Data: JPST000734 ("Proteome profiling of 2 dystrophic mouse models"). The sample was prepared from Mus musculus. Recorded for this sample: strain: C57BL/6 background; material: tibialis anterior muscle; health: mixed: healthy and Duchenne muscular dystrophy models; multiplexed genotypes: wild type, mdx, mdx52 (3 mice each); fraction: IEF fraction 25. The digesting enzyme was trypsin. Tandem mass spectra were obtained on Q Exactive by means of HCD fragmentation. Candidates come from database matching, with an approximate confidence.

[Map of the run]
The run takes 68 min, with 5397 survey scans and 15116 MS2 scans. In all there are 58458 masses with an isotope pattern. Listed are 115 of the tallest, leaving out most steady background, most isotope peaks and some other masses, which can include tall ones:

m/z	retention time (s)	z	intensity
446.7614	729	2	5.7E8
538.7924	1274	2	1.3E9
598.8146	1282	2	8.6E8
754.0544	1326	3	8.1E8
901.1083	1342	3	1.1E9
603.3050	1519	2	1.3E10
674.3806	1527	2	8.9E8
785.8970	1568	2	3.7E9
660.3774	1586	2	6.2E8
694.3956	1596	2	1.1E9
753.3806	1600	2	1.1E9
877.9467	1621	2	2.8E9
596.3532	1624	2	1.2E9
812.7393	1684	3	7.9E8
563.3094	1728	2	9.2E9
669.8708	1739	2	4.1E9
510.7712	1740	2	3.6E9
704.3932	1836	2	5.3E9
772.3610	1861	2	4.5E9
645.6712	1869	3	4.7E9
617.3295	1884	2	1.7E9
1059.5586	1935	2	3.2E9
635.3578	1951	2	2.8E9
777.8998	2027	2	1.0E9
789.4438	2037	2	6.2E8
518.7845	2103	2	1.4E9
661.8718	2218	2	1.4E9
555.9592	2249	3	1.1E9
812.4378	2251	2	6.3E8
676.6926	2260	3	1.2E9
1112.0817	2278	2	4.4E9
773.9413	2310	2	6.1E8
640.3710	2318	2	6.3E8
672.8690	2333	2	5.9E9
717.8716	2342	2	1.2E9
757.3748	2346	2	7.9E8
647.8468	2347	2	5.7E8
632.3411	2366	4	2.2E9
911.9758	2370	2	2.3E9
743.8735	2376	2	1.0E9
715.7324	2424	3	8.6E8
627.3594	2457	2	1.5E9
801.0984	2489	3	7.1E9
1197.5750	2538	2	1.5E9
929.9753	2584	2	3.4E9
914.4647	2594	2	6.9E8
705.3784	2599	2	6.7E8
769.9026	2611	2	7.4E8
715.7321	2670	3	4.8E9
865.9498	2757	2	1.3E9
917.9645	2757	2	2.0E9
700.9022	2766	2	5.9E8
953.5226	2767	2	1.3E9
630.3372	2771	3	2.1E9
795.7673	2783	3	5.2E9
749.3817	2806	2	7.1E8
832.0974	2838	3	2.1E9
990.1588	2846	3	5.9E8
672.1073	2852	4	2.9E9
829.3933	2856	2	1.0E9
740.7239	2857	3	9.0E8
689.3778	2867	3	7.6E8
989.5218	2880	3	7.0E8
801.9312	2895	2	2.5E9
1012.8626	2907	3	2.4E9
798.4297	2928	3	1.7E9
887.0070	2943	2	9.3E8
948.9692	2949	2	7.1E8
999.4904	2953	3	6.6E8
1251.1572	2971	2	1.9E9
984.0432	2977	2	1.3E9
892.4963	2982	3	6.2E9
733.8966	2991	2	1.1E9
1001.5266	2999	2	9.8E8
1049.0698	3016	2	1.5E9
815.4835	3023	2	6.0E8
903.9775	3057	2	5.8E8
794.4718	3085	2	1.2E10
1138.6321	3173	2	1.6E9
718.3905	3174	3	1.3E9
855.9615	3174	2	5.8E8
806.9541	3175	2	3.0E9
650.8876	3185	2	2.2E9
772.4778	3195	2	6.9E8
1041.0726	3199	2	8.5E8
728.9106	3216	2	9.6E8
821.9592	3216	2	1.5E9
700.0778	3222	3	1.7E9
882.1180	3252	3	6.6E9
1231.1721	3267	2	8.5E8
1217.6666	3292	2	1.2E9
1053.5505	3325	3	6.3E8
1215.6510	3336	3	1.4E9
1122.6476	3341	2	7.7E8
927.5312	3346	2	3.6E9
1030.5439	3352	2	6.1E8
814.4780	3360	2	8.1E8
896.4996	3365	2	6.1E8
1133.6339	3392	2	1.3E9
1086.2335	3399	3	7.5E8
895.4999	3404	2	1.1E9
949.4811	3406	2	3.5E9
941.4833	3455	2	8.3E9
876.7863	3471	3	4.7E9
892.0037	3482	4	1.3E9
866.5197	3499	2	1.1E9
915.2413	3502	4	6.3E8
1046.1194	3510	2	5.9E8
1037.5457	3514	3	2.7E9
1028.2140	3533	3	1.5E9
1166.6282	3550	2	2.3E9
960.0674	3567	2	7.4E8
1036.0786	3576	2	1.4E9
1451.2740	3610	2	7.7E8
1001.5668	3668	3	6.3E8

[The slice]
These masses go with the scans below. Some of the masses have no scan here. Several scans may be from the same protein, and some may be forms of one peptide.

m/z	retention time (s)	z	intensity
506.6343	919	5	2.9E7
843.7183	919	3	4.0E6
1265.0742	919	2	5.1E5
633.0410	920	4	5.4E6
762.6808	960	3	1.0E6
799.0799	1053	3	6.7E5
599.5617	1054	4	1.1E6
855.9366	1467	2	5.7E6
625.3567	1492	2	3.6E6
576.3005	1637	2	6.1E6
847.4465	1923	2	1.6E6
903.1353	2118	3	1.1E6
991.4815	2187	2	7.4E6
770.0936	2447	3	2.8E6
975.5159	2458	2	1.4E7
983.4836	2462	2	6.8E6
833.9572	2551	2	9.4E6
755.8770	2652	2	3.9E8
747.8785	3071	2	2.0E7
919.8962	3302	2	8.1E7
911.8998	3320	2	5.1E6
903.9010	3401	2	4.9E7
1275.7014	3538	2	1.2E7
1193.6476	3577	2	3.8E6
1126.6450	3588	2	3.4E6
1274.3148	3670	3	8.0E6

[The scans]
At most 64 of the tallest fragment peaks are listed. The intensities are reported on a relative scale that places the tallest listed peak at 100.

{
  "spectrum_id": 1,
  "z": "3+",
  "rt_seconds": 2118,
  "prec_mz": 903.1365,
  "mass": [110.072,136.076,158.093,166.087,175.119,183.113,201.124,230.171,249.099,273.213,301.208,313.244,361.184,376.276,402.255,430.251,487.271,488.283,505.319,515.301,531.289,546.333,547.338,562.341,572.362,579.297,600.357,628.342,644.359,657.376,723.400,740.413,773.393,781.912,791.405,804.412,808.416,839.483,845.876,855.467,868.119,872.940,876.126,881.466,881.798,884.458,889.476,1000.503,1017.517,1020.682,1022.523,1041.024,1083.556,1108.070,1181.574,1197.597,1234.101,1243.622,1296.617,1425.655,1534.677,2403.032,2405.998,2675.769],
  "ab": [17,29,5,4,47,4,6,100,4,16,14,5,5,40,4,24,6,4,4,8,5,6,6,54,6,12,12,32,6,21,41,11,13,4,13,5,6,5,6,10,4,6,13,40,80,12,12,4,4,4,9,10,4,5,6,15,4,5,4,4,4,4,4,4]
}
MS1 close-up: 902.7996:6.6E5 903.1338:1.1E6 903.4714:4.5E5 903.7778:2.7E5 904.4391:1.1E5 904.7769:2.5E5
Rank 1: (tmt)-AEGLGM(ox)VNEDGTVINRQN(deam)GEK(tmt) via the M+1 peak (85%) / another sequence or form (15%)
Ions assigned: cleaved tag = 230.171, a1 = 273.213, b1 = 301.208, y1 = 376.276, a2 = 402.255, b2 = 430.251, b3 = 487.271, y2 = 505.319, y3 = 562.341, a4 = 572.362, b4 = 600.357, y9(2+) = 644.359, b5 = 657.376, y11(2+) = 723.400, b6-CH4SO = 740.413, b6 = 804.412, b7-CH4SO = 839.483, precursor-CH4SO(3+) = 881.466, precursor-CH4SO(3+)+i = 881.798, b8-NH3 = 1000.503, b8 = 1017.517, b10-CH4SO = 1197.597

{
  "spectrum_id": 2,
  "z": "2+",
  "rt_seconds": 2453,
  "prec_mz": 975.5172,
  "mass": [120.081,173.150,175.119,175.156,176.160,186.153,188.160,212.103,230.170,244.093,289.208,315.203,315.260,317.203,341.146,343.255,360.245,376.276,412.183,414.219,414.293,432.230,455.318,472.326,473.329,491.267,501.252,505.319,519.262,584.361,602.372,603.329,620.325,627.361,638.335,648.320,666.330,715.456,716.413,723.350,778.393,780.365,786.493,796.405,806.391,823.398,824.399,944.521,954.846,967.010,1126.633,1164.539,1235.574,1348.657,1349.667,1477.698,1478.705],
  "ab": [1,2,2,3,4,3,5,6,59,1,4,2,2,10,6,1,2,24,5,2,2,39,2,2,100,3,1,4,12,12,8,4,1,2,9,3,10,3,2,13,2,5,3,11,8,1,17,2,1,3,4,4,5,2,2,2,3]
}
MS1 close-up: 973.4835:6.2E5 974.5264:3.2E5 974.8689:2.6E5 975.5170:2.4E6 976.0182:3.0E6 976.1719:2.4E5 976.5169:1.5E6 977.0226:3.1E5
Rank 1: (tmt)-SDSFGTPNEAIEPK(tmt) (99%)
Ions assigned: imm(F) = 120.081, int(PN) = 212.103, cleaved tag = 230.170, int(NE) = 244.093, a1 = 289.208, b1 = 317.203, int(PNE) = 341.146, y1 = 376.276, int(PNEA) = 412.183, b2-H2O = 414.219, b2 = 432.230, y2-H2O = 455.318, y2 = 473.329, a3 = 491.267, b3-H2O = 501.252, b3 = 519.262, y3-H2O = 584.361, y3 = 602.372, a4 = 638.335, b4-H2O = 648.320, b4 = 666.330, y4 = 715.456, b5 = 723.350, y5 = 786.493, a6 = 796.405, b6-H2O = 806.391, b6 = 824.399, precursor-NH3(2+) = 967.010, y8 = 1126.633, b9 = 1164.539, b10 = 1235.574, b11 = 1348.657, b11+i = 1349.667, b12 = 1477.698, b12+i = 1478.705

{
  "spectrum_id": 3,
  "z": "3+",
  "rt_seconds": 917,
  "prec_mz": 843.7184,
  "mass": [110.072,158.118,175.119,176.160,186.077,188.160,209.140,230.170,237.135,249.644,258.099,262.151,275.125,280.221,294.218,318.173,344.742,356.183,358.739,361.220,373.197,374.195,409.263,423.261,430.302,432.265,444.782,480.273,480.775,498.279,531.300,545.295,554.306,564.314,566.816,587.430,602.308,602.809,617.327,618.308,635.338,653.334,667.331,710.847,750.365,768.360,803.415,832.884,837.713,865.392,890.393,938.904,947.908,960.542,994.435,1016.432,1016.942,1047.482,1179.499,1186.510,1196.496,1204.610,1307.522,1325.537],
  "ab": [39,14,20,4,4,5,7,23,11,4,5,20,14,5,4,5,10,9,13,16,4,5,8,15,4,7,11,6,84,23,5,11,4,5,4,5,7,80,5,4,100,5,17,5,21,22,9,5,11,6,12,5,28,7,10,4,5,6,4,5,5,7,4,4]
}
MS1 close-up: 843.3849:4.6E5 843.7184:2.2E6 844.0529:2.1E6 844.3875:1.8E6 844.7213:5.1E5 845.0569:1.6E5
Rank 1: (tmt)-K(tmt)EEDEDESDEDDHHVSR (99%)
Ions assigned: imm(H) = 110.072, y1 = 175.119, int(HV-CO) = 209.140, cleaved tag = 230.170, int(HV) = 237.135, y4(2+) = 249.644, y2 = 262.151, int(HH) = 275.125, b1(2+) = 294.218, y5(2+) = 318.173, b2(2+) = 358.739, y3 = 361.220, int(HHV) = 374.195, b3(2+) = 423.261, y4-H2O = 480.273, b4(2+) = 480.775, y4 = 498.279, b5(2+) = 545.295, b1 = 587.430, b6(2+) = 602.809, y5-H2O = 617.327, y5-NH3 = 618.308, y5 = 635.338, b7(2+) = 667.331, b8(2+) = 710.847, y6 = 750.365, b9(2+) = 768.360, b10(2+) = 832.884, precursor-H2O(3+) = 837.713, y7 = 865.392, b11(2+) = 890.393, b12-H2O(2+) = 938.904, b12(2+) = 947.908, b4 = 960.542, y8 = 994.435, b13(2+) = 1016.432, b13(2+)+i = 1016.942, y10 = 1196.496, b6 = 1204.610, y11-H2O = 1307.522, y11 = 1325.537

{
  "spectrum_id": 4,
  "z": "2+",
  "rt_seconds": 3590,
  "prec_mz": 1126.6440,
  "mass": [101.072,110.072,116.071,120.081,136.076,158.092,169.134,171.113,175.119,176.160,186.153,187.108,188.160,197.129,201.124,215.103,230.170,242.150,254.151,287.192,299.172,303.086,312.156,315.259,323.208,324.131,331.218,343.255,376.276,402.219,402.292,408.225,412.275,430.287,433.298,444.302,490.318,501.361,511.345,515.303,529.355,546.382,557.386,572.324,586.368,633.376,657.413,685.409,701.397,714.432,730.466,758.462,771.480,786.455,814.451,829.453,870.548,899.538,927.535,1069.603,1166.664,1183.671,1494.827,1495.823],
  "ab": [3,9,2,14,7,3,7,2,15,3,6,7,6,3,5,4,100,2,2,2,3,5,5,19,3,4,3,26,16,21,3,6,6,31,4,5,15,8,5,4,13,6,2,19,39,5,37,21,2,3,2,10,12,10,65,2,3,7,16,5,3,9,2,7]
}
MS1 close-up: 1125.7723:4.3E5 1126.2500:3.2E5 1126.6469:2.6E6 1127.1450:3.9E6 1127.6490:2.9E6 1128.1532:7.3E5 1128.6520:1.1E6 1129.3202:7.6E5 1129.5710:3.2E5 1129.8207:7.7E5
Rank 1: (tmt)-ISVQTPVDQLLQDGLQLR (90%) / (tmt)-ISVQTPVDQLLQDLGQLR (5%)
Two adjacent residues could be the other way round.
Ions assigned (best match): imm(Q) = 101.072, y1-NH3 = 158.092, y1 = 175.119, cleaved tag = 230.170, int(GLQ) = 299.172, int(PVD) = 312.156, a1 = 315.259, b1 = 343.255, a2 = 402.292, b2-H2O = 412.275, b2 = 430.287, a3 = 501.361, b3-H2O = 511.345, b3 = 529.355, y5 = 586.368, b4 = 657.413, y6 = 701.397, a5 = 730.466, b5 = 758.462, y7 = 829.453, b8 = 1069.603, y10-NH3 = 1166.664, y10 = 1183.671, y13 = 1494.827

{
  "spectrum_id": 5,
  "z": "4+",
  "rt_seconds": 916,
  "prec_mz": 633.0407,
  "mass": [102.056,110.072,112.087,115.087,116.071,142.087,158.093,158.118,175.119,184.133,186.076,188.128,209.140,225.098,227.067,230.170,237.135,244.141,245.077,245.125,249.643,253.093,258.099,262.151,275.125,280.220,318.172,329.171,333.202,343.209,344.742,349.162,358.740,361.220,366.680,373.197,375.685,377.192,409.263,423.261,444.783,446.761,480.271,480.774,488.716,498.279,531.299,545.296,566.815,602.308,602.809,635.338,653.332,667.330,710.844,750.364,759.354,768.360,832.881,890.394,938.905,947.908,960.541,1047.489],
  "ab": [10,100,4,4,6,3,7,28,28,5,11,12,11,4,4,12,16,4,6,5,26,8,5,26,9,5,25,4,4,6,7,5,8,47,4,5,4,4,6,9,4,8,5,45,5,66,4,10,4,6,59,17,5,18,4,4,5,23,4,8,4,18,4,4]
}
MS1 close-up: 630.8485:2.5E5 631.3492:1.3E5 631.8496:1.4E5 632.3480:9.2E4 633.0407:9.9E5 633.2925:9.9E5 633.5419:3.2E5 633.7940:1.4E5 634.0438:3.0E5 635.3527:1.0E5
Same neutral mass as scan 3, at another charge and at about the same time. Shared peaks include scan 3's y1, y2, y3, y4, y4(2+), y5, y5(2+) and y6.
Rank 1: (tmt)-K(tmt)EEDEDESDEDDHHVSR (99%)
Ions assigned: imm(E) = 102.056, imm(H) = 110.072, imm(R-NH3) = 112.087, y1-NH3 = 158.093, y1 = 175.119, int(HV-CO) = 209.140, int(DH-CO) = 225.098, int(ED-H2O) = 227.067, cleaved tag = 230.170, int(HV) = 237.135, y2-H2O = 244.141, int(ED) = 245.077, y2-NH3 = 245.125, y4(2+) = 249.643, int(DH) = 253.093, y2 = 262.151, int(HH) = 275.125, y5(2+) = 318.172, y3-H2O = 343.209, b2(2+) = 358.740, y3 = 361.220, y6-H2O(2+) = 366.680, y6(2+) = 375.685, b3(2+) = 423.261, y4-H2O = 480.271, b4(2+) = 480.774, y8-H2O(2+) = 488.716, y4 = 498.279, b5(2+) = 545.296, b6(2+) = 602.809, y5 = 635.338, b7(2+) = 667.330, b8(2+) = 710.844, y6 = 750.364, b9-H2O(2+) = 759.354, b9(2+) = 768.360, b10(2+) = 832.881, b11(2+) = 890.394, b12-H2O(2+) = 938.905, b12(2+) = 947.908, b4 = 960.541

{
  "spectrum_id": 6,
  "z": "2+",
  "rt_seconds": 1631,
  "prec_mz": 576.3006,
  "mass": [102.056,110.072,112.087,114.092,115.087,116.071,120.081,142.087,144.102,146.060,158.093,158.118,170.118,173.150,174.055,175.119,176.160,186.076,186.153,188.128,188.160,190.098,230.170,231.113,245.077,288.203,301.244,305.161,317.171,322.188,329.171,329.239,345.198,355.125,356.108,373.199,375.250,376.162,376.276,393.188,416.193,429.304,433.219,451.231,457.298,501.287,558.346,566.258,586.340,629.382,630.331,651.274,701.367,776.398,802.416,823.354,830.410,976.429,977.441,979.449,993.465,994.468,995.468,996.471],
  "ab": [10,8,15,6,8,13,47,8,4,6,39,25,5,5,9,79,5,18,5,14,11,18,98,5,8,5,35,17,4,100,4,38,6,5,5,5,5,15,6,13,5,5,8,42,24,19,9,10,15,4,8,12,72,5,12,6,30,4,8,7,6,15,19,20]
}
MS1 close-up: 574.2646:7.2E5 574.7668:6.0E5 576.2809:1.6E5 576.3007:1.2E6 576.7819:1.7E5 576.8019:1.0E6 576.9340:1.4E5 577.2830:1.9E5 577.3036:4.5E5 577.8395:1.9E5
Rank 1: (tmt)-VQEDEFR (99%)
Ions assigned: imm(E) = 102.056, imm(R-NH3) = 112.087, imm(F) = 120.081, y1-NH3 = 158.093, y1 = 175.119, cleaved tag = 230.170, int(ED) = 245.077, a1 = 301.244, y2-NH3 = 305.161, y2 = 322.188, b1 = 329.239, a2 = 429.304, y3-H2O = 433.219, y3 = 451.231, b2 = 457.298, a3 = 558.346, y4 = 566.258, b3 = 586.340, b4 = 701.367, a5 = 802.416, y6 = 823.354, b5 = 830.410

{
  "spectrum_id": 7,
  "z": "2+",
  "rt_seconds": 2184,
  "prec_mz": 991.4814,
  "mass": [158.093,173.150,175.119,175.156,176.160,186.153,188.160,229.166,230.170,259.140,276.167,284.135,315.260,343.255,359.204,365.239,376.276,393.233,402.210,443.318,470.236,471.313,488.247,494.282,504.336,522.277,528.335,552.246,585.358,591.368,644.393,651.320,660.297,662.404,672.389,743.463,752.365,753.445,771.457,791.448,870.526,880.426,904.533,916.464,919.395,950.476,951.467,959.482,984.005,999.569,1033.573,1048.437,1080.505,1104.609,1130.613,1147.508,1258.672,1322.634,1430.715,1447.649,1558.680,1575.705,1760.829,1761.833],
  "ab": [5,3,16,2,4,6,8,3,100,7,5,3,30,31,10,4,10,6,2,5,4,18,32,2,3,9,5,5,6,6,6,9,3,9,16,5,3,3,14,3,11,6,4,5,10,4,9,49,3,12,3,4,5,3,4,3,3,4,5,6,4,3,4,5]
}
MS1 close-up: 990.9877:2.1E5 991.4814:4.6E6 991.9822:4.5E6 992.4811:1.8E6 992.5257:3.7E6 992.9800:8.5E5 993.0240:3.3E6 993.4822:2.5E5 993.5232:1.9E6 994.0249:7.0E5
Rank 1: (tmt)-IQGGSVVEMQGDEM(ox)TR (99%)
Ions assigned: y1-NH3 = 158.093, y1 = 175.119, cleaved tag = 230.170, y2-NH3 = 259.140, y2 = 276.167, a1 = 315.260, b1 = 343.255, y3-CH4SO = 359.204, a2 = 443.318, b2 = 471.313, y4-CH4SO = 488.247, b3 = 528.335, y4 = 552.246, b4 = 585.358, a5 = 644.393, y6-CH4SO = 660.297, b5 = 672.389, a6 = 743.463, b6-H2O = 753.445, b6 = 771.457, b7 = 870.526, y8-CH4SO = 919.395, precursor-CH4SO(2+) = 959.482, b8 = 999.569, y9-CH4SO = 1048.437, b9 = 1130.613, y10-CH4SO = 1147.508, b10 = 1258.672, b12 = 1430.715, y14-CH4SO = 1447.649, y15-CH4SO = 1575.705

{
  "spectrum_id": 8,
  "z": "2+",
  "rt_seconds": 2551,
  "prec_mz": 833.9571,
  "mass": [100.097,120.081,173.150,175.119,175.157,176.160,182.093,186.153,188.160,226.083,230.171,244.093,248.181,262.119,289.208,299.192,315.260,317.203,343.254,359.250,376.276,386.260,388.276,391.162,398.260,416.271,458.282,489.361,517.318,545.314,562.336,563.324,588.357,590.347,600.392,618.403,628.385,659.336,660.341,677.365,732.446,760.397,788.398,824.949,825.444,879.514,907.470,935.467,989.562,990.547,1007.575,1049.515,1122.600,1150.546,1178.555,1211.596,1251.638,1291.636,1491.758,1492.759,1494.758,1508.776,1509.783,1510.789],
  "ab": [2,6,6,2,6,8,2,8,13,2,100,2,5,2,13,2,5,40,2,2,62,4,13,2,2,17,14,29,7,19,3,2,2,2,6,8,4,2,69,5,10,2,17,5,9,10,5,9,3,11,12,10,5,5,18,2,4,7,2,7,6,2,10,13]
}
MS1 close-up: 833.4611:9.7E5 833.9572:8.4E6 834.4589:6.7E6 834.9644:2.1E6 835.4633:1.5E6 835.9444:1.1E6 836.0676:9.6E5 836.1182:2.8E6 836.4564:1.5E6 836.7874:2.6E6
Rank 1: (tmt)-SVEDQFNEIK(tmt) (99%)
Ions assigned: imm(F) = 120.081, cleaved tag = 230.171, int(DQ) = 244.093, int(FN) = 262.119, a1 = 289.208, b1 = 317.203, y1-NH3 = 359.250, y1 = 376.276, a2 = 388.276, int(DQF) = 391.162, b2-H2O = 398.260, b2 = 416.271, y2 = 489.361, a3 = 517.318, b3 = 545.314, y3-H2O = 600.392, y3 = 618.403, b4 = 660.341, y4 = 732.446, b5 = 788.398, precursor-H2O(2+) = 824.949, precursor-NH3(2+) = 825.444, y5 = 879.514, a6 = 907.470, b6 = 935.467, y6-H2O = 989.562, y6-NH3 = 990.547, y6 = 1007.575, b7 = 1049.515, y7 = 1122.600, b8 = 1178.555, y8 = 1251.638, b9 = 1291.636

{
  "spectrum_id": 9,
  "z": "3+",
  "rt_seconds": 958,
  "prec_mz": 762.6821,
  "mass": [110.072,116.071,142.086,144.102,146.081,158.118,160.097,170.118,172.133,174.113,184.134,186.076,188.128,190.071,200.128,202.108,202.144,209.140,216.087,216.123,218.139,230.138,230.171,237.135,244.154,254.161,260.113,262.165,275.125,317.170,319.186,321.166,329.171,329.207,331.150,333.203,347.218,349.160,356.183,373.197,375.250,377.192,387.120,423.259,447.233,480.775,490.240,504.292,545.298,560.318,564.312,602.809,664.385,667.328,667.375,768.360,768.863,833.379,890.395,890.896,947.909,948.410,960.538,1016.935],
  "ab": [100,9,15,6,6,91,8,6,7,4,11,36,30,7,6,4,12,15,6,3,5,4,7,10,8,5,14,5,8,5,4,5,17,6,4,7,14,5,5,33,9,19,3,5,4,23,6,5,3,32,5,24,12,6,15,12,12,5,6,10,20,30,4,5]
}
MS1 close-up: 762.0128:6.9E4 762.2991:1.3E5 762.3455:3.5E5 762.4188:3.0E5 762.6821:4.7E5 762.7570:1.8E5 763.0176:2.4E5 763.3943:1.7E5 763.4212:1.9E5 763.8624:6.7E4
Relative to scan 3, the neutral mass is about 243.11 Da lighter. The peaks in common include that scan's b4, b4(2+), b5(2+), b6(2+), b7(2+), b9(2+), b11(2+) and b12(2+).
Rank 1: (tmt)-K(tmt)EEDEDESDEDDHHV (90%)
Ions assigned: imm(H) = 110.072, cleaved tag = 230.171, y2-H2O = 237.135, b3(2+) = 423.259, b4(2+) = 480.775, b5(2+) = 545.298, b6(2+) = 602.809, b7(2+) = 667.328, b9(2+) = 768.360, b9(2+)+i = 768.863, b11(2+) = 890.395, b11(2+)+i = 890.896, b12(2+) = 947.909, b12(2+)+i = 948.410, b4 = 960.538

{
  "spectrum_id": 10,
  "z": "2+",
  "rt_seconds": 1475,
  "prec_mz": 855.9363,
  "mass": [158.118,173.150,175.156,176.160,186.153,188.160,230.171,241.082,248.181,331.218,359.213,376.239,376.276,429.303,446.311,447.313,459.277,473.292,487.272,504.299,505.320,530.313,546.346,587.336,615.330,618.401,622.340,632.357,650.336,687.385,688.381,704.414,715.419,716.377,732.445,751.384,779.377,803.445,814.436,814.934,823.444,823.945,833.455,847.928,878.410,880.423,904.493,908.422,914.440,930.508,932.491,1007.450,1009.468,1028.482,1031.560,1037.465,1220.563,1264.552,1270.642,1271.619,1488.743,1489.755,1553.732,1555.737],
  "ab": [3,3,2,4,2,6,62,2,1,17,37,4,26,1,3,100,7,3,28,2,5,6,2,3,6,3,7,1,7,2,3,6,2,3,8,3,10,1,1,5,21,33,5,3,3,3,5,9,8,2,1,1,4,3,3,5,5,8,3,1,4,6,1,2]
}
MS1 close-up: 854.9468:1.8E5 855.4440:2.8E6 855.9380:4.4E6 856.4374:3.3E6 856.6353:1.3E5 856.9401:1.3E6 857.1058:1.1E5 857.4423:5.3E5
Rank 1: (tmt)-EQQTM(ox)DNLEK(tmt) via the M+1 peak (65%) / (tmt)-EQQTM(ox)DN(deam)LEK(tmt) (25%)
The 1 Da shift has two readings: isotope or deamidation.
Ions assigned (best match): cleaved tag = 230.171, a1 = 331.218, b1 = 359.213, y1 = 376.276, a2 = 459.277, b2 = 487.272, y2 = 505.320, a3 = 587.336, b3 = 615.330, y3 = 618.401, a4 = 688.381, y4-NH3 = 715.419, b4 = 716.377, y4 = 732.445, precursor-CH4SO(2+) = 823.444, precursor-CH4SO(2+)+i = 823.945, b6-CH4SO = 914.440, y6-CH4SO = 930.508, b7-CH4SO = 1028.482, y7-CH4SO = 1031.560

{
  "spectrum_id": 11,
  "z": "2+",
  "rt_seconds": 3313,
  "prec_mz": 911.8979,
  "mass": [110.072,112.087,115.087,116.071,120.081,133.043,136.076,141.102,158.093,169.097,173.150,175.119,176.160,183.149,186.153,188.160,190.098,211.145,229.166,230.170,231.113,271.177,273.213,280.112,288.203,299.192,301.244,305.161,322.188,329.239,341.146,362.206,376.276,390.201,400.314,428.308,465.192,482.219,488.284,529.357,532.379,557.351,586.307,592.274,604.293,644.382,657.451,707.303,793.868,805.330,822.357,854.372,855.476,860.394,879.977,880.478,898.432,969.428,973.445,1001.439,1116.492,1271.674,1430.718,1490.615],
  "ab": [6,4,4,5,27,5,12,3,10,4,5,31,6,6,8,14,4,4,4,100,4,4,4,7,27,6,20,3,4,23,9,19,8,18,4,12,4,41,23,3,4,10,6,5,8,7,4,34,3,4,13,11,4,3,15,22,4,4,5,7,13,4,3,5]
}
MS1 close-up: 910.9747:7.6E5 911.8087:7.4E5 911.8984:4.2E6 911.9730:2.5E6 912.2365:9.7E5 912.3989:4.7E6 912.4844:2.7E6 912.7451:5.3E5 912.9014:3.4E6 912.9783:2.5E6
Rank 1: (tmt)-C(cam)W(ox)DFFPAGDC(cam)FR (90%)
Ions assigned: imm(R-NH3) = 112.087, imm(F) = 120.081, imm(C(cam)) = 133.043, y1-NH3 = 158.093, y1 = 175.119, cleaved tag = 230.170, y2-NH3 = 305.161, y2 = 322.188, int(PAGD) = 341.146, a1 = 362.206, b1 = 390.201, y3-NH3 = 465.192, y3 = 482.219, b2 = 592.274, b3 = 707.303, y7-NH3 = 805.330, y7 = 822.357, b4 = 854.372, y8 = 969.428, a5 = 973.445, b5 = 1001.439, y9 = 1116.492

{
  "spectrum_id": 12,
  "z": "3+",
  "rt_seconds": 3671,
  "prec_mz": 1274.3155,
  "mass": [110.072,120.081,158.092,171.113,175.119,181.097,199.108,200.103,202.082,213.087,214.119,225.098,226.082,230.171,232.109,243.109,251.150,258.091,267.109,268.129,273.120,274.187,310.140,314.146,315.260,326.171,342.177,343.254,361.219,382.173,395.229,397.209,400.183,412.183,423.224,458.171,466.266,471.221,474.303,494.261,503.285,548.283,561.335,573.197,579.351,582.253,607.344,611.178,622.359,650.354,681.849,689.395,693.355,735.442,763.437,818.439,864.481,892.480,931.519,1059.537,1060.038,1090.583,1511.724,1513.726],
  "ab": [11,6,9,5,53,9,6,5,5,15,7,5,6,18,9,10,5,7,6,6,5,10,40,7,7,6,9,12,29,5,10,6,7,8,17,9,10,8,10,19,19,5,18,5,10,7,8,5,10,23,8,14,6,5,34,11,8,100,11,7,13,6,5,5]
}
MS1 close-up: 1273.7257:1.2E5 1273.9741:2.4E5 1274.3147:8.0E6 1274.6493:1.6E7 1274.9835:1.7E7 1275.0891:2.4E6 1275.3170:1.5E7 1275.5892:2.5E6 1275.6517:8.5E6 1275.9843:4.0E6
Rank 1: (tmt)-LC(cam)FLEPTSNAQNVPPDLAIC(cam)C(cam)FILEQSLSVR (99%)
Ions assigned: imm(F) = 120.081, y1-NH3 = 158.092, int(PT-CO) = 171.113, y1 = 175.119, int(PT-H2O) = 181.097, int(PT) = 199.108, int(AQ) = 200.103, int(SN) = 202.082, int(PD) = 213.087, int(NV) = 214.119, cleaved tag = 230.171, int(QN) = 243.109, int(SNA) = 273.120, y2 = 274.187, int(PPD) = 310.140, int(NAQ) = 314.146, a1 = 315.260, int(PDL) = 326.171, int(QNV) = 342.177, b1 = 343.254, y3 = 361.219, int(PDLA) = 397.209, int(PTSN) = 400.183, int(PPDL) = 423.224, y8(2+) = 466.266, int(PTSNA) = 471.221, y4 = 474.303, int(PPDLA) = 494.261, b2 = 503.285, y5 = 561.335, int(PPDLAI) = 607.344, a3 = 622.359, b3 = 650.354, y6 = 689.395, a4 = 735.442, b4 = 763.437, y7 = 818.439, a5 = 864.481, b5 = 892.480, y8 = 931.519, y18(2+) = 1059.537, y18(2+)+i = 1060.038, b7 = 1090.583, y12 = 1511.724

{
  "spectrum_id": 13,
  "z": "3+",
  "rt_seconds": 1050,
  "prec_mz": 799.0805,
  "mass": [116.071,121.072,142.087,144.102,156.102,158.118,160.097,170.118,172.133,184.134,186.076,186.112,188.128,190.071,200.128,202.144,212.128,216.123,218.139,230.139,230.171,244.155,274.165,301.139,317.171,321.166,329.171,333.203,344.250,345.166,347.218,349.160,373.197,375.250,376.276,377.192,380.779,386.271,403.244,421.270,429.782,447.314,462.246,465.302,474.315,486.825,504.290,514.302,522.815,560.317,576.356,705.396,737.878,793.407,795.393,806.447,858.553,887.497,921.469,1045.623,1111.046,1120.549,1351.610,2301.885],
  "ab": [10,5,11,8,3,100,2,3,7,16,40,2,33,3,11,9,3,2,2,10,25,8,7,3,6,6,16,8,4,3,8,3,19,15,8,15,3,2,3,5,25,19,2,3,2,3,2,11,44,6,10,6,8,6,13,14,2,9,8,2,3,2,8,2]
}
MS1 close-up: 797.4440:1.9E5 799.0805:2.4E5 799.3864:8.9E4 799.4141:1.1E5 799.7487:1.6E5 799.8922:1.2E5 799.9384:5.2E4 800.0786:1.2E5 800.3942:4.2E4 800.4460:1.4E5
Rank 1: (tmt)-RK(tmt)DADGEEDDTEEAK(tmt) (99%)
Ions assigned: cleaved tag = 230.171, y1 = 376.276, b1 = 386.271, b3-NH3(2+) = 421.270, b3(2+) = 429.782, y2 = 447.314, b4(2+) = 465.302, b5-NH3(2+) = 514.302, b5(2+) = 522.815, y3 = 576.356, y4 = 705.396, b9(2+) = 737.878, precursor-NH3(3+) = 793.407, b10(2+) = 795.393, y5 = 806.447, b3 = 858.553, y6 = 921.469, y10 = 1351.610

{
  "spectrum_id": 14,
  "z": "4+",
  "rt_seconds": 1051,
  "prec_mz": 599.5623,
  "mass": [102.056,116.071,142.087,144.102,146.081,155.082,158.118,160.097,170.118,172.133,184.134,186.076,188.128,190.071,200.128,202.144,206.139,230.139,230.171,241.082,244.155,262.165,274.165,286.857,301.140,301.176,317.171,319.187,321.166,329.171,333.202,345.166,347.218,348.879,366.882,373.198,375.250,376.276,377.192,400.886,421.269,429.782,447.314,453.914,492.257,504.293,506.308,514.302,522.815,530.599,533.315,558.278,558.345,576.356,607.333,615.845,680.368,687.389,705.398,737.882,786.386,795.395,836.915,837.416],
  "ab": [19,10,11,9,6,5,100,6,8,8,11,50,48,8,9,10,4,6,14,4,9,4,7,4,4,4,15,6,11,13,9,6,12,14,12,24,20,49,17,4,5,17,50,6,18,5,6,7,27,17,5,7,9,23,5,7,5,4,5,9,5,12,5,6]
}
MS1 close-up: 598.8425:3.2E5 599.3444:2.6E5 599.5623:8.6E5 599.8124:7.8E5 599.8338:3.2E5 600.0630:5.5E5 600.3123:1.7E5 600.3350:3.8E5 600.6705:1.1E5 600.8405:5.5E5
The same neutral mass as scan 13, in a different charge state and at about the same time. Recurring here: that scan's b3(2+), b5(2+), b9(2+), b10(2+), y1, y2, y3 and y4.
Rank 1: (tmt)-RK(tmt)DADGEEDDTEEAK(tmt) (99%)
Ions assigned: imm(E) = 102.056, cleaved tag = 230.171, b3(3+) = 286.857, b5(3+) = 348.879, y1 = 376.276, b3-NH3(2+) = 421.269, b3(2+) = 429.782, y2 = 447.314, b8(3+) = 453.914, b9(3+) = 492.257, b5-NH3(2+) = 514.302, b5(2+) = 522.815, b10(3+) = 530.599, y3-H2O = 558.345, y3 = 576.356, b7-NH3(2+) = 607.333, b7(2+) = 615.845, b8(2+) = 680.368, y4-H2O = 687.389, y4 = 705.398, b9(2+) = 737.882, b10-H2O(2+) = 786.386, b10(2+) = 795.395, b11-H2O(2+) = 836.915, b11-H2O(2+)+i = 837.416

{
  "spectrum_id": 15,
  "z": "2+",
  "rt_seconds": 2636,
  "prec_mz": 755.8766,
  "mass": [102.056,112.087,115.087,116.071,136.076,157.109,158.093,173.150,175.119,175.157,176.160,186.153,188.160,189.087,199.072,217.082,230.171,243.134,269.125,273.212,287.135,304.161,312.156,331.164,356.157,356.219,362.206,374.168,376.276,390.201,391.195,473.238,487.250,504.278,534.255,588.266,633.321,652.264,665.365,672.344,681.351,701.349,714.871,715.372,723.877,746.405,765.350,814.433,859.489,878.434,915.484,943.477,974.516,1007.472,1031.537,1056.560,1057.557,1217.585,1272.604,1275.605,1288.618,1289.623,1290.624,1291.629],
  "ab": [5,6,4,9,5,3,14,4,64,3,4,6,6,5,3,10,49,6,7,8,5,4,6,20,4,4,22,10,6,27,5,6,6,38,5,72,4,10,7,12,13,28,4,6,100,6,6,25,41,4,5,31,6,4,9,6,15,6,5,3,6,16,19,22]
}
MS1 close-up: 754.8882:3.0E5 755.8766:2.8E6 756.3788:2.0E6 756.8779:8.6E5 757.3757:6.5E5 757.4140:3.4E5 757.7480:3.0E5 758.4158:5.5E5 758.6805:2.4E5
Rank 1: (tmt)-C(cam)M(ox)DILELSER (99%)
Ions assigned: imm(E) = 102.056, imm(R-NH3) = 112.087, y1-H2O = 157.109, y1-NH3 = 158.093, y1 = 175.119, cleaved tag = 230.171, y2-NH3 = 287.135, y2 = 304.161, int(ILE) = 356.219, a1 = 362.206, y3-NH3 = 374.168, b1 = 390.201, y3 = 391.195, b2-CH4SO = 473.238, y4-NH3 = 487.250, y4 = 504.278, b3-CH4SO = 588.266, y5 = 633.321, b3 = 652.264, b4-CH4SO = 701.349, precursor-CH4SO(2+) = 723.877, y6 = 746.405, b4 = 765.350, b5-CH4SO = 814.433, y7 = 859.489, b5 = 878.434, b6-CH4SO = 943.477, y8 = 974.516, b6 = 1007.472, b7-CH4SO = 1056.560, y9-CH4SO = 1057.557

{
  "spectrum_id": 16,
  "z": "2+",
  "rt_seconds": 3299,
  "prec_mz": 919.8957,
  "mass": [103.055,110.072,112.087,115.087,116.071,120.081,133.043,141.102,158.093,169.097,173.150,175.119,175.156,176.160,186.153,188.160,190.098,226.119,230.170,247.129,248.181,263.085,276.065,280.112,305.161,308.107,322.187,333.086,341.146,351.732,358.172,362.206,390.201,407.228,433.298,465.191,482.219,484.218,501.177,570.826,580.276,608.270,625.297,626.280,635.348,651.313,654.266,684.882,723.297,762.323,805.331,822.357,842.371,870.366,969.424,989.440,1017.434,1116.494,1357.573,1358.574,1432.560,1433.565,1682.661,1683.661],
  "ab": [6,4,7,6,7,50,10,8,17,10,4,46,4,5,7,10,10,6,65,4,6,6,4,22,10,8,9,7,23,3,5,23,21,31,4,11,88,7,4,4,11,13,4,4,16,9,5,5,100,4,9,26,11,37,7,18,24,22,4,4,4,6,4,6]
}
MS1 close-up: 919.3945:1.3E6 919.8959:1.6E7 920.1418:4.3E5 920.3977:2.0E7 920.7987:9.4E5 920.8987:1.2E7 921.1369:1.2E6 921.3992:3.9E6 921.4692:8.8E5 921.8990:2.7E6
Relative to scan 11, this peptide measures about 16.00 Da heavier. Shared peaks include scan 11's b1, y1, y2, y3, y7, y8 and y9. Moved by the same mass: scan 11's b2 to 608.270, b3 to 723.297, b4 to 870.366, b5 to 1017.434.
Rank 1: (tmt)-C(cam)W(diox)DFFPAGDC(cam)FR (90%)
Ions assigned: imm(R-NH3) = 112.087, imm(F) = 120.081, imm(C(cam)) = 133.043, int(PA-CO) = 141.102, y1-NH3 = 158.093, int(PA) = 169.097, y1 = 175.119, int(PAG) = 226.119, cleaved tag = 230.170, int(DC(cam)) = 276.065, int(C(cam)F-CO) = 280.112, y2-NH3 = 305.161, int(C(cam)F) = 308.107, y2 = 322.187, int(GDC(cam)) = 333.086, int(PAGD) = 341.146, a1 = 362.206, b1 = 390.201, y3-NH3 = 465.191, y3 = 482.219, int(PAGDC(cam)) = 501.177, a2 = 580.276, b2 = 608.270, y5 = 654.266, b3 = 723.297, y7-NH3 = 805.331, y7 = 822.357, a4 = 842.371, b4 = 870.366, y8 = 969.424, a5 = 989.440, b5 = 1017.434, y9 = 1116.494, b9 = 1357.573, b9+i = 1358.574, y11-NH3 = 1432.560, y11-NH3+i = 1433.565

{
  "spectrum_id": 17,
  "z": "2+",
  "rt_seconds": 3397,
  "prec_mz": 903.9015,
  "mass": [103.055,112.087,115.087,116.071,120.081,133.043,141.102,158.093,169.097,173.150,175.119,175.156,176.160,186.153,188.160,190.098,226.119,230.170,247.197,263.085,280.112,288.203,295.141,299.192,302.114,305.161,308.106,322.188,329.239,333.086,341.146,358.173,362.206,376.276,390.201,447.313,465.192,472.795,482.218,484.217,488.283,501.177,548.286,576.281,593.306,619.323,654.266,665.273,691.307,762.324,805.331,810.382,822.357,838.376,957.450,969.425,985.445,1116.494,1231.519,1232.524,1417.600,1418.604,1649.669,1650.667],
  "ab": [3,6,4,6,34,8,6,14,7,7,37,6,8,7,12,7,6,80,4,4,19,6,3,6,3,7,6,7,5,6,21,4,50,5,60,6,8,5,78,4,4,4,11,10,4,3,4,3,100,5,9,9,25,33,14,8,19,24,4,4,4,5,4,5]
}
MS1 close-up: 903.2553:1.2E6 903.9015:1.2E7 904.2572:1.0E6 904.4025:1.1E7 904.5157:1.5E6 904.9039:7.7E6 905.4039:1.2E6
Relative to scan 11, this peptide measures about 15.99 Da lighter. Shared peaks include scan 11's b1, y1, y2, y3, y7, y8 and y9. Shifted by that mass: that scan's b2 to 576.281, b3 to 691.307, b4 to 838.376, b5 to 985.445.
Rank 1: (tmt)-C(cam)WDFFPAGDC(cam)FR (99%)
Ions assigned: imm(R-NH3) = 112.087, imm(F) = 120.081, imm(C(cam)) = 133.043, int(PA-CO) = 141.102, y1-NH3 = 158.093, int(PA) = 169.097, y1 = 175.119, int(PAG) = 226.119, cleaved tag = 230.170, int(C(cam)F-CO) = 280.112, int(WD) = 302.114, y2-NH3 = 305.161, int(C(cam)F) = 308.106, y2 = 322.188, int(GDC(cam)) = 333.086, int(PAGD) = 341.146, a1 = 362.206, b1 = 390.201, y3-NH3 = 465.192, y3 = 482.218, int(PAGDC(cam)) = 501.177, a2 = 548.286, b2 = 576.281, y5 = 654.266, b3 = 691.307, y7-NH3 = 805.331, a4 = 810.382, y7 = 822.357, b4 = 838.376, a5 = 957.450, y8 = 969.425, b5 = 985.445, y9 = 1116.494, y10 = 1231.519, y10+i = 1232.524, y11 = 1417.600, y11+i = 1418.604

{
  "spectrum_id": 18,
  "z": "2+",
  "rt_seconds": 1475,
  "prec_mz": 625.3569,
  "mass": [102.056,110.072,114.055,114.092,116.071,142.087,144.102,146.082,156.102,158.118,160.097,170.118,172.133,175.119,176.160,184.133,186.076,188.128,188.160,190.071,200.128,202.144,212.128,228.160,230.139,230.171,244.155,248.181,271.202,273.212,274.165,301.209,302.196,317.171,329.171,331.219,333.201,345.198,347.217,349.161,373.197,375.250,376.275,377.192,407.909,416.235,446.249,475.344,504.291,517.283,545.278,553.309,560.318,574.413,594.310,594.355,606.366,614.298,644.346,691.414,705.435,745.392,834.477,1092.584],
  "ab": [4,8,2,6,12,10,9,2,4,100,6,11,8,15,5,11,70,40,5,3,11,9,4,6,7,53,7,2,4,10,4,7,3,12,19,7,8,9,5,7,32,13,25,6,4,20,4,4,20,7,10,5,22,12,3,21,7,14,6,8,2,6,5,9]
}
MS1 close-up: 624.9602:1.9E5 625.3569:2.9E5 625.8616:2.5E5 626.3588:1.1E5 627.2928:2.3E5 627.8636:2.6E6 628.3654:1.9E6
Rank 1: (tmt)-ADEVTEK(tmt) (90%)
Ions assigned: imm(E) = 102.056, cleaved tag = 230.171, a1 = 273.212, b1 = 301.209, y1 = 376.275, b2 = 416.235, a3 = 517.283, b3 = 545.278, y3 = 606.366, b4 = 644.346, y4 = 705.435, b5 = 745.392, y5 = 834.477

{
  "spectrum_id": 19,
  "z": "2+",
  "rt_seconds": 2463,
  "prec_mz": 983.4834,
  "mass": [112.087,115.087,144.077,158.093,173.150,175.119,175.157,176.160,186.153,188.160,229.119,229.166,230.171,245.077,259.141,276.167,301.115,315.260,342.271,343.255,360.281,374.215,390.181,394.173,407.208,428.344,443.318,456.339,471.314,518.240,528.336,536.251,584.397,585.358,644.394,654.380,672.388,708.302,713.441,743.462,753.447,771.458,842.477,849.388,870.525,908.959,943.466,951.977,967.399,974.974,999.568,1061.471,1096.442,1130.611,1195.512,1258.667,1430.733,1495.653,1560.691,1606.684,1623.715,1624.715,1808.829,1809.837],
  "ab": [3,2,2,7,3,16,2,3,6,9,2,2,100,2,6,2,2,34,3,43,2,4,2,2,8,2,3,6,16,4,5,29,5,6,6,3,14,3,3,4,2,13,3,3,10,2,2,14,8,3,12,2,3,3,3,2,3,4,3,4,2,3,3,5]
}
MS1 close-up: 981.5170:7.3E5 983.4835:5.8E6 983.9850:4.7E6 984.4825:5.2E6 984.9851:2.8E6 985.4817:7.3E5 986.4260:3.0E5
Against scan 7, this peptide measures about 16.00 Da lighter. The peaks in common include that scan's b5, b6, b7, b8, b9, b10, y1 and y2. Moved by the same mass: that scan's y4 to 536.251.
Rank 1: (tmt)-IQGGSVVEMQGDEMTR (99%)
Ions assigned: imm(R-NH3) = 112.087, y1-NH3 = 158.093, y1 = 175.119, int(VE) = 229.119, cleaved tag = 230.171, int(DE) = 245.077, y2-NH3 = 259.141, y2 = 276.167, int(QGD) = 301.115, a1 = 315.260, b1 = 343.255, y3-NH3 = 390.181, y3 = 407.208, a2 = 443.318, b2 = 471.314, y4-H2O = 518.240, b3 = 528.336, y4 = 536.251, b4 = 585.358, a5 = 644.394, b5-H2O = 654.380, b5 = 672.388, y6 = 708.302, a6 = 743.462, b6-H2O = 753.447, b6 = 771.458, b7 = 870.525, y8 = 967.399, precursor-NH3(2+) = 974.974, b8 = 999.568, y9 = 1096.442, b9 = 1130.611, y10 = 1195.512, b10 = 1258.667, y14 = 1495.653, y15-NH3 = 1606.684, y15 = 1623.715, y15+i = 1624.715
Likely co-fragmented peptide: (tmt)-IIQEEM(ox)EVC(cam)SEAAGR, charge 2, m/z 983.98; its peaks: y4 = 374.215, b2 = 456.339, b3 = 584.397, b4 = 713.441, y8 = 849.388

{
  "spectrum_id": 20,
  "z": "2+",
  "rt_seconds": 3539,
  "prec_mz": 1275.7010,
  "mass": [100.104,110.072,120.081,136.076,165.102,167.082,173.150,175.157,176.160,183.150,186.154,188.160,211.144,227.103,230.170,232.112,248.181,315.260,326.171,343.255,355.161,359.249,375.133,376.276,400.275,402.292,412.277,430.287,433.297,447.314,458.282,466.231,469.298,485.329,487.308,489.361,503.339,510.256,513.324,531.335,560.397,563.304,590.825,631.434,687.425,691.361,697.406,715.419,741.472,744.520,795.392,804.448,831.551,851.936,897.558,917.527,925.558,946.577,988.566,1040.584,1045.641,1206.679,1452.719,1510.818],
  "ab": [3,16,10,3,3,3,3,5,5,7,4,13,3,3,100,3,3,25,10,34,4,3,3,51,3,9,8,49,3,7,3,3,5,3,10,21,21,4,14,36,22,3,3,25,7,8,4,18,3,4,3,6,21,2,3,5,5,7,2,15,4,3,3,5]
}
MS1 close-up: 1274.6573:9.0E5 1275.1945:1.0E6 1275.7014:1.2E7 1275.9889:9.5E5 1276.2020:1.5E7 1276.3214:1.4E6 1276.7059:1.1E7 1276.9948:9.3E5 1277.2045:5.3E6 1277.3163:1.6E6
Rank 1: (tmt)-LSTPSPLDGTFC(cam)VDSIAALK(tmt) (99%)
Ions assigned: imm(F) = 120.081, int(PL-CO) = 183.150, int(PL) = 211.144, cleaved tag = 230.170, a1 = 315.260, int(PLD) = 326.171, b1 = 343.255, y1-NH3 = 359.249, int(C(cam)VD) = 375.133, y1 = 376.276, a2 = 402.292, b2-H2O = 412.277, b2 = 430.287, y2 = 489.361, a3 = 503.339, int(PSPLD) = 510.256, b3-H2O = 513.324, b3 = 531.335, y3 = 560.397, y4 = 631.434, a5 = 687.425, b5-H2O = 697.406, b5 = 715.419, y5 = 744.520, y6 = 831.551, a7 = 897.558, b7 = 925.558, y7 = 946.577, b8 = 1040.584, y8 = 1045.641, y12 = 1510.818

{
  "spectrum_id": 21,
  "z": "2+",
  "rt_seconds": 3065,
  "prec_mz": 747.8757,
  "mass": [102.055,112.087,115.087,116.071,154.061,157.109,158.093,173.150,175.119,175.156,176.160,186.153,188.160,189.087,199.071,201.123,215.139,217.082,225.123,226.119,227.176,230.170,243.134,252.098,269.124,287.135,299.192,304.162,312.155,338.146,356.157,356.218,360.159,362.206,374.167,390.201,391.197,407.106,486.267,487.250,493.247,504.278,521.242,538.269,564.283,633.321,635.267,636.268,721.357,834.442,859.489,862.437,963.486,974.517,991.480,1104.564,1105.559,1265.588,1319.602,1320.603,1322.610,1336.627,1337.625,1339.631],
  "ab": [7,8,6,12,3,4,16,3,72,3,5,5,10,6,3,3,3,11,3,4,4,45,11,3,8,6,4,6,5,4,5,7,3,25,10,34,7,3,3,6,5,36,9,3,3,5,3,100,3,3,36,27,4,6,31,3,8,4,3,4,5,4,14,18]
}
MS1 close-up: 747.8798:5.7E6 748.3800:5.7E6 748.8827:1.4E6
Relative to scan 15, this peptide measures about 16.00 Da lighter. Shared peaks include that scan's b1, y1, y2, y3, y4, y5, y7 and y8. Moved by the same mass: that scan's b3 to 636.268, b5 to 862.437, b6 to 991.480.
Rank 1: (tmt)-C(cam)MDILELSER (90%)
Ions assigned: imm(E) = 102.055, imm(R-NH3) = 112.087, y1-H2O = 157.109, y1-NH3 = 158.093, y1 = 175.119, int(SE-CO) = 189.087, int(SE-H2O) = 199.071, int(LS) = 201.123, int(LE-CO) = 215.139, int(SE) = 217.082, int(LE-H2O) = 225.123, int(IL) = 227.176, cleaved tag = 230.170, int(LE) = 243.134, y2-NH3 = 287.135, y2 = 304.162, int(ILE) = 356.218, int(MDI) = 360.159, a1 = 362.206, y3-NH3 = 374.167, b1 = 390.201, y3 = 391.197, y4-H2O = 486.267, y4-NH3 = 487.250, a2 = 493.247, y4 = 504.278, b2 = 521.242, y5 = 633.321, b3 = 636.268, a5 = 834.442, y7 = 859.489, b5 = 862.437, a6 = 963.486, y8 = 974.517, b6 = 991.480, b7 = 1104.564, y9 = 1105.559

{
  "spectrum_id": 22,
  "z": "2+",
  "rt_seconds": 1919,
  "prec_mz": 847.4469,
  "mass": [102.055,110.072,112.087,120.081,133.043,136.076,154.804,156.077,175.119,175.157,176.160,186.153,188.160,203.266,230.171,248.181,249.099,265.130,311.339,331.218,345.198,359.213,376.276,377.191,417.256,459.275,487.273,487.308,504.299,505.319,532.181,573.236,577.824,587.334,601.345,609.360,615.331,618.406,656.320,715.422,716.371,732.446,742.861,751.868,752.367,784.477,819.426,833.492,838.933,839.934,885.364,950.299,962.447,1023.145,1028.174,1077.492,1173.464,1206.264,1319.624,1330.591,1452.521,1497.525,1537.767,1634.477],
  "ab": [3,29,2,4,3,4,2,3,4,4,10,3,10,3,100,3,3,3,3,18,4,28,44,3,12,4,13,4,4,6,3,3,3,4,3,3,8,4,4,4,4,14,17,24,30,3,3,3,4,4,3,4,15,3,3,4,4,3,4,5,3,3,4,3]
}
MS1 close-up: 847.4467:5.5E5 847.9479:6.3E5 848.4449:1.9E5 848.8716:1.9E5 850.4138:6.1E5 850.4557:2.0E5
Rank 1: (tmt)-EQQTMDNLEK(tmt) (99%)
Ions assigned: imm(E) = 102.055, cleaved tag = 230.171, a1 = 331.218, b1 = 359.213, y1 = 376.276, a2 = 459.275, b2 = 487.273, y2-H2O = 487.308, y2 = 505.319, a3 = 587.334, b3 = 615.331, y3 = 618.406, y4-NH3 = 715.422, y4 = 732.446, precursor-NH3(2+) = 838.933, b6 = 962.447

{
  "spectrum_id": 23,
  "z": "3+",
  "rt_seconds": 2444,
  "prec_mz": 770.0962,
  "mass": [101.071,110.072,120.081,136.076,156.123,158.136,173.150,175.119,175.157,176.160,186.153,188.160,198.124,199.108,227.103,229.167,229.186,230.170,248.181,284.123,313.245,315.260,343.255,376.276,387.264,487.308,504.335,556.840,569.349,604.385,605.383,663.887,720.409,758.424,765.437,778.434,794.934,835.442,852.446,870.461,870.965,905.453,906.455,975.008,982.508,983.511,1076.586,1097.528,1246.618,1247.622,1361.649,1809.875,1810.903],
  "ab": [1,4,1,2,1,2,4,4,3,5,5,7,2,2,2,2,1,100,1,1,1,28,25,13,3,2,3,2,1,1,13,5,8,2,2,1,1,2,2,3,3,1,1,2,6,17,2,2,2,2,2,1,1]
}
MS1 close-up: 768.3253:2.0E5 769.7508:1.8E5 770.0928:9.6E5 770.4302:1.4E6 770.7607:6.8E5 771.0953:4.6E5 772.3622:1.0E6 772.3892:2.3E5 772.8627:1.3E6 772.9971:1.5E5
Rank 1: (tmt)-IPEGEK(tmt)VDFDDTQK(tmt) (75%) / another sequence or form (25%)
Ions assigned: imm(Q) = 101.071, imm(F) = 120.081, int(PE-CO) = 199.108, int(PE) = 227.103, cleaved tag = 230.170, int(PEG) = 284.123, a1 = 315.260, b1 = 343.255, y1 = 376.276, y2-NH3 = 487.308, y2 = 504.335, b6(2+) = 556.840, b3 = 569.349, y3 = 605.383, b8(2+) = 663.887, y4 = 720.409, b10(2+) = 794.934, y5 = 835.442, b11(2+) = 852.446, y11(2+) = 870.461, y11(2+)+i = 870.965, y13-NH3(2+) = 975.008, y6 = 982.508, y13(2+) = 983.511, y7 = 1097.528

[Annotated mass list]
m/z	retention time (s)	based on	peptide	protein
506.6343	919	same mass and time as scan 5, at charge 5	(tmt)-K(tmt)EEDEDESDEDDHHVSR	Hrc
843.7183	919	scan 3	(tmt)-K(tmt)EEDEDESDEDDHHVSR	Hrc
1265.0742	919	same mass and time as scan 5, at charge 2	(tmt)-K(tmt)EEDEDESDEDDHHVSR	Hrc
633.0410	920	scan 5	(tmt)-K(tmt)EEDEDESDEDDHHVSR	Hrc
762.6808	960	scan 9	(tmt)-K(tmt)EEDEDESDEDDHHV	Hrc
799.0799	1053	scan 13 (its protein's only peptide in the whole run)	(tmt)-RK(tmt)DADGEEDDTEEAK(tmt)	Aqr (rests on one peptide)
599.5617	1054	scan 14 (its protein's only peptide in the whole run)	(tmt)-RK(tmt)DADGEEDDTEEAK(tmt)	Aqr (rests on one peptide)
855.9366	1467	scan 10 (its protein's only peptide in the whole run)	(tmt)-EQQTM(ox)DNLEK(tmt) via the M+1 peak (uncertain)	Trim55 (rests on one peptide)
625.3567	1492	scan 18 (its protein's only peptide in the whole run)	(tmt)-ADEVTEK(tmt)	Cav1 (rests on one peptide)
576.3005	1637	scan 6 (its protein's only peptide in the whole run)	(tmt)-VQEDEFR	Ptgfrn (rests on one peptide)
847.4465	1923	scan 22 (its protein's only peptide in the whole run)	(tmt)-EQQTMDNLEK(tmt)	Trim55 (rests on one peptide)
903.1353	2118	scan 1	(tmt)-AEGLGM(ox)VNEDGTVINRQN(deam)GEK(tmt) via the M+1 peak	Ryr1
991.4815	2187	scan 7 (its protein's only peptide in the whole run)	(tmt)-IQGGSVVEMQGDEM(ox)TR	Idh1 (rests on one peptide)
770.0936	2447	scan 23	(tmt)-IPEGEK(tmt)VDFDDTQK(tmt) (uncertain)	-
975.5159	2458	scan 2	(tmt)-SDSFGTPNEAIEPK(tmt)	Ttn (or a close relative)
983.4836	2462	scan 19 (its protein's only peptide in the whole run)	(tmt)-IQGGSVVEMQGDEMTR	Idh1 (rests on one peptide)
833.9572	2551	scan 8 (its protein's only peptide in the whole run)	(tmt)-SVEDQFNEIK(tmt)	Myh13 (rests on one peptide)
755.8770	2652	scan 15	(tmt)-C(cam)M(ox)DILELSER	Ryr1
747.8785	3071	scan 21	(tmt)-C(cam)MDILELSER	Ryr1
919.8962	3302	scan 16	(tmt)-C(cam)W(diox)DFFPAGDC(cam)FR	Ryr1 (or a close relative)
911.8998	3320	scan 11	(tmt)-C(cam)W(ox)DFFPAGDC(cam)FR	Ryr1 (or a close relative)
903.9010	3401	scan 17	(tmt)-C(cam)WDFFPAGDC(cam)FR	Ryr1 (or a close relative)
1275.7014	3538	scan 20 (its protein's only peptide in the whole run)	(tmt)-LSTPSPLDGTFC(cam)VDSIAALK(tmt)	Trex1 (rests on one peptide)
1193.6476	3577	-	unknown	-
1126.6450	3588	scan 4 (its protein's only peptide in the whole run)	(tmt)-ISVQTPVDQLLQDGLQLR	Sbf1 (rests on one peptide)
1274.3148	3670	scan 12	(tmt)-LC(cam)FLEPTSNAQNVPPDLAIC(cam)C(cam)FILEQSLSVR	Ryr1

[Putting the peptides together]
- Scans 1, 11, 12, 15, 16, 17 and 21: 4 peptides of Ryanodine receptor 1 (Ryr1, E9PZQ0). These scans cover residues 47-77, 1648-1657, 3856-3876 and 5016-5027 of its 5035 residues. 1 of the peptides could also come from a close relative.
- Scans 3, 5 and 9: 2 peptides of Histidine rich calcium binding protein (Hrc, G5E8J6). These scans cover residues 317-333 of its 738 residues.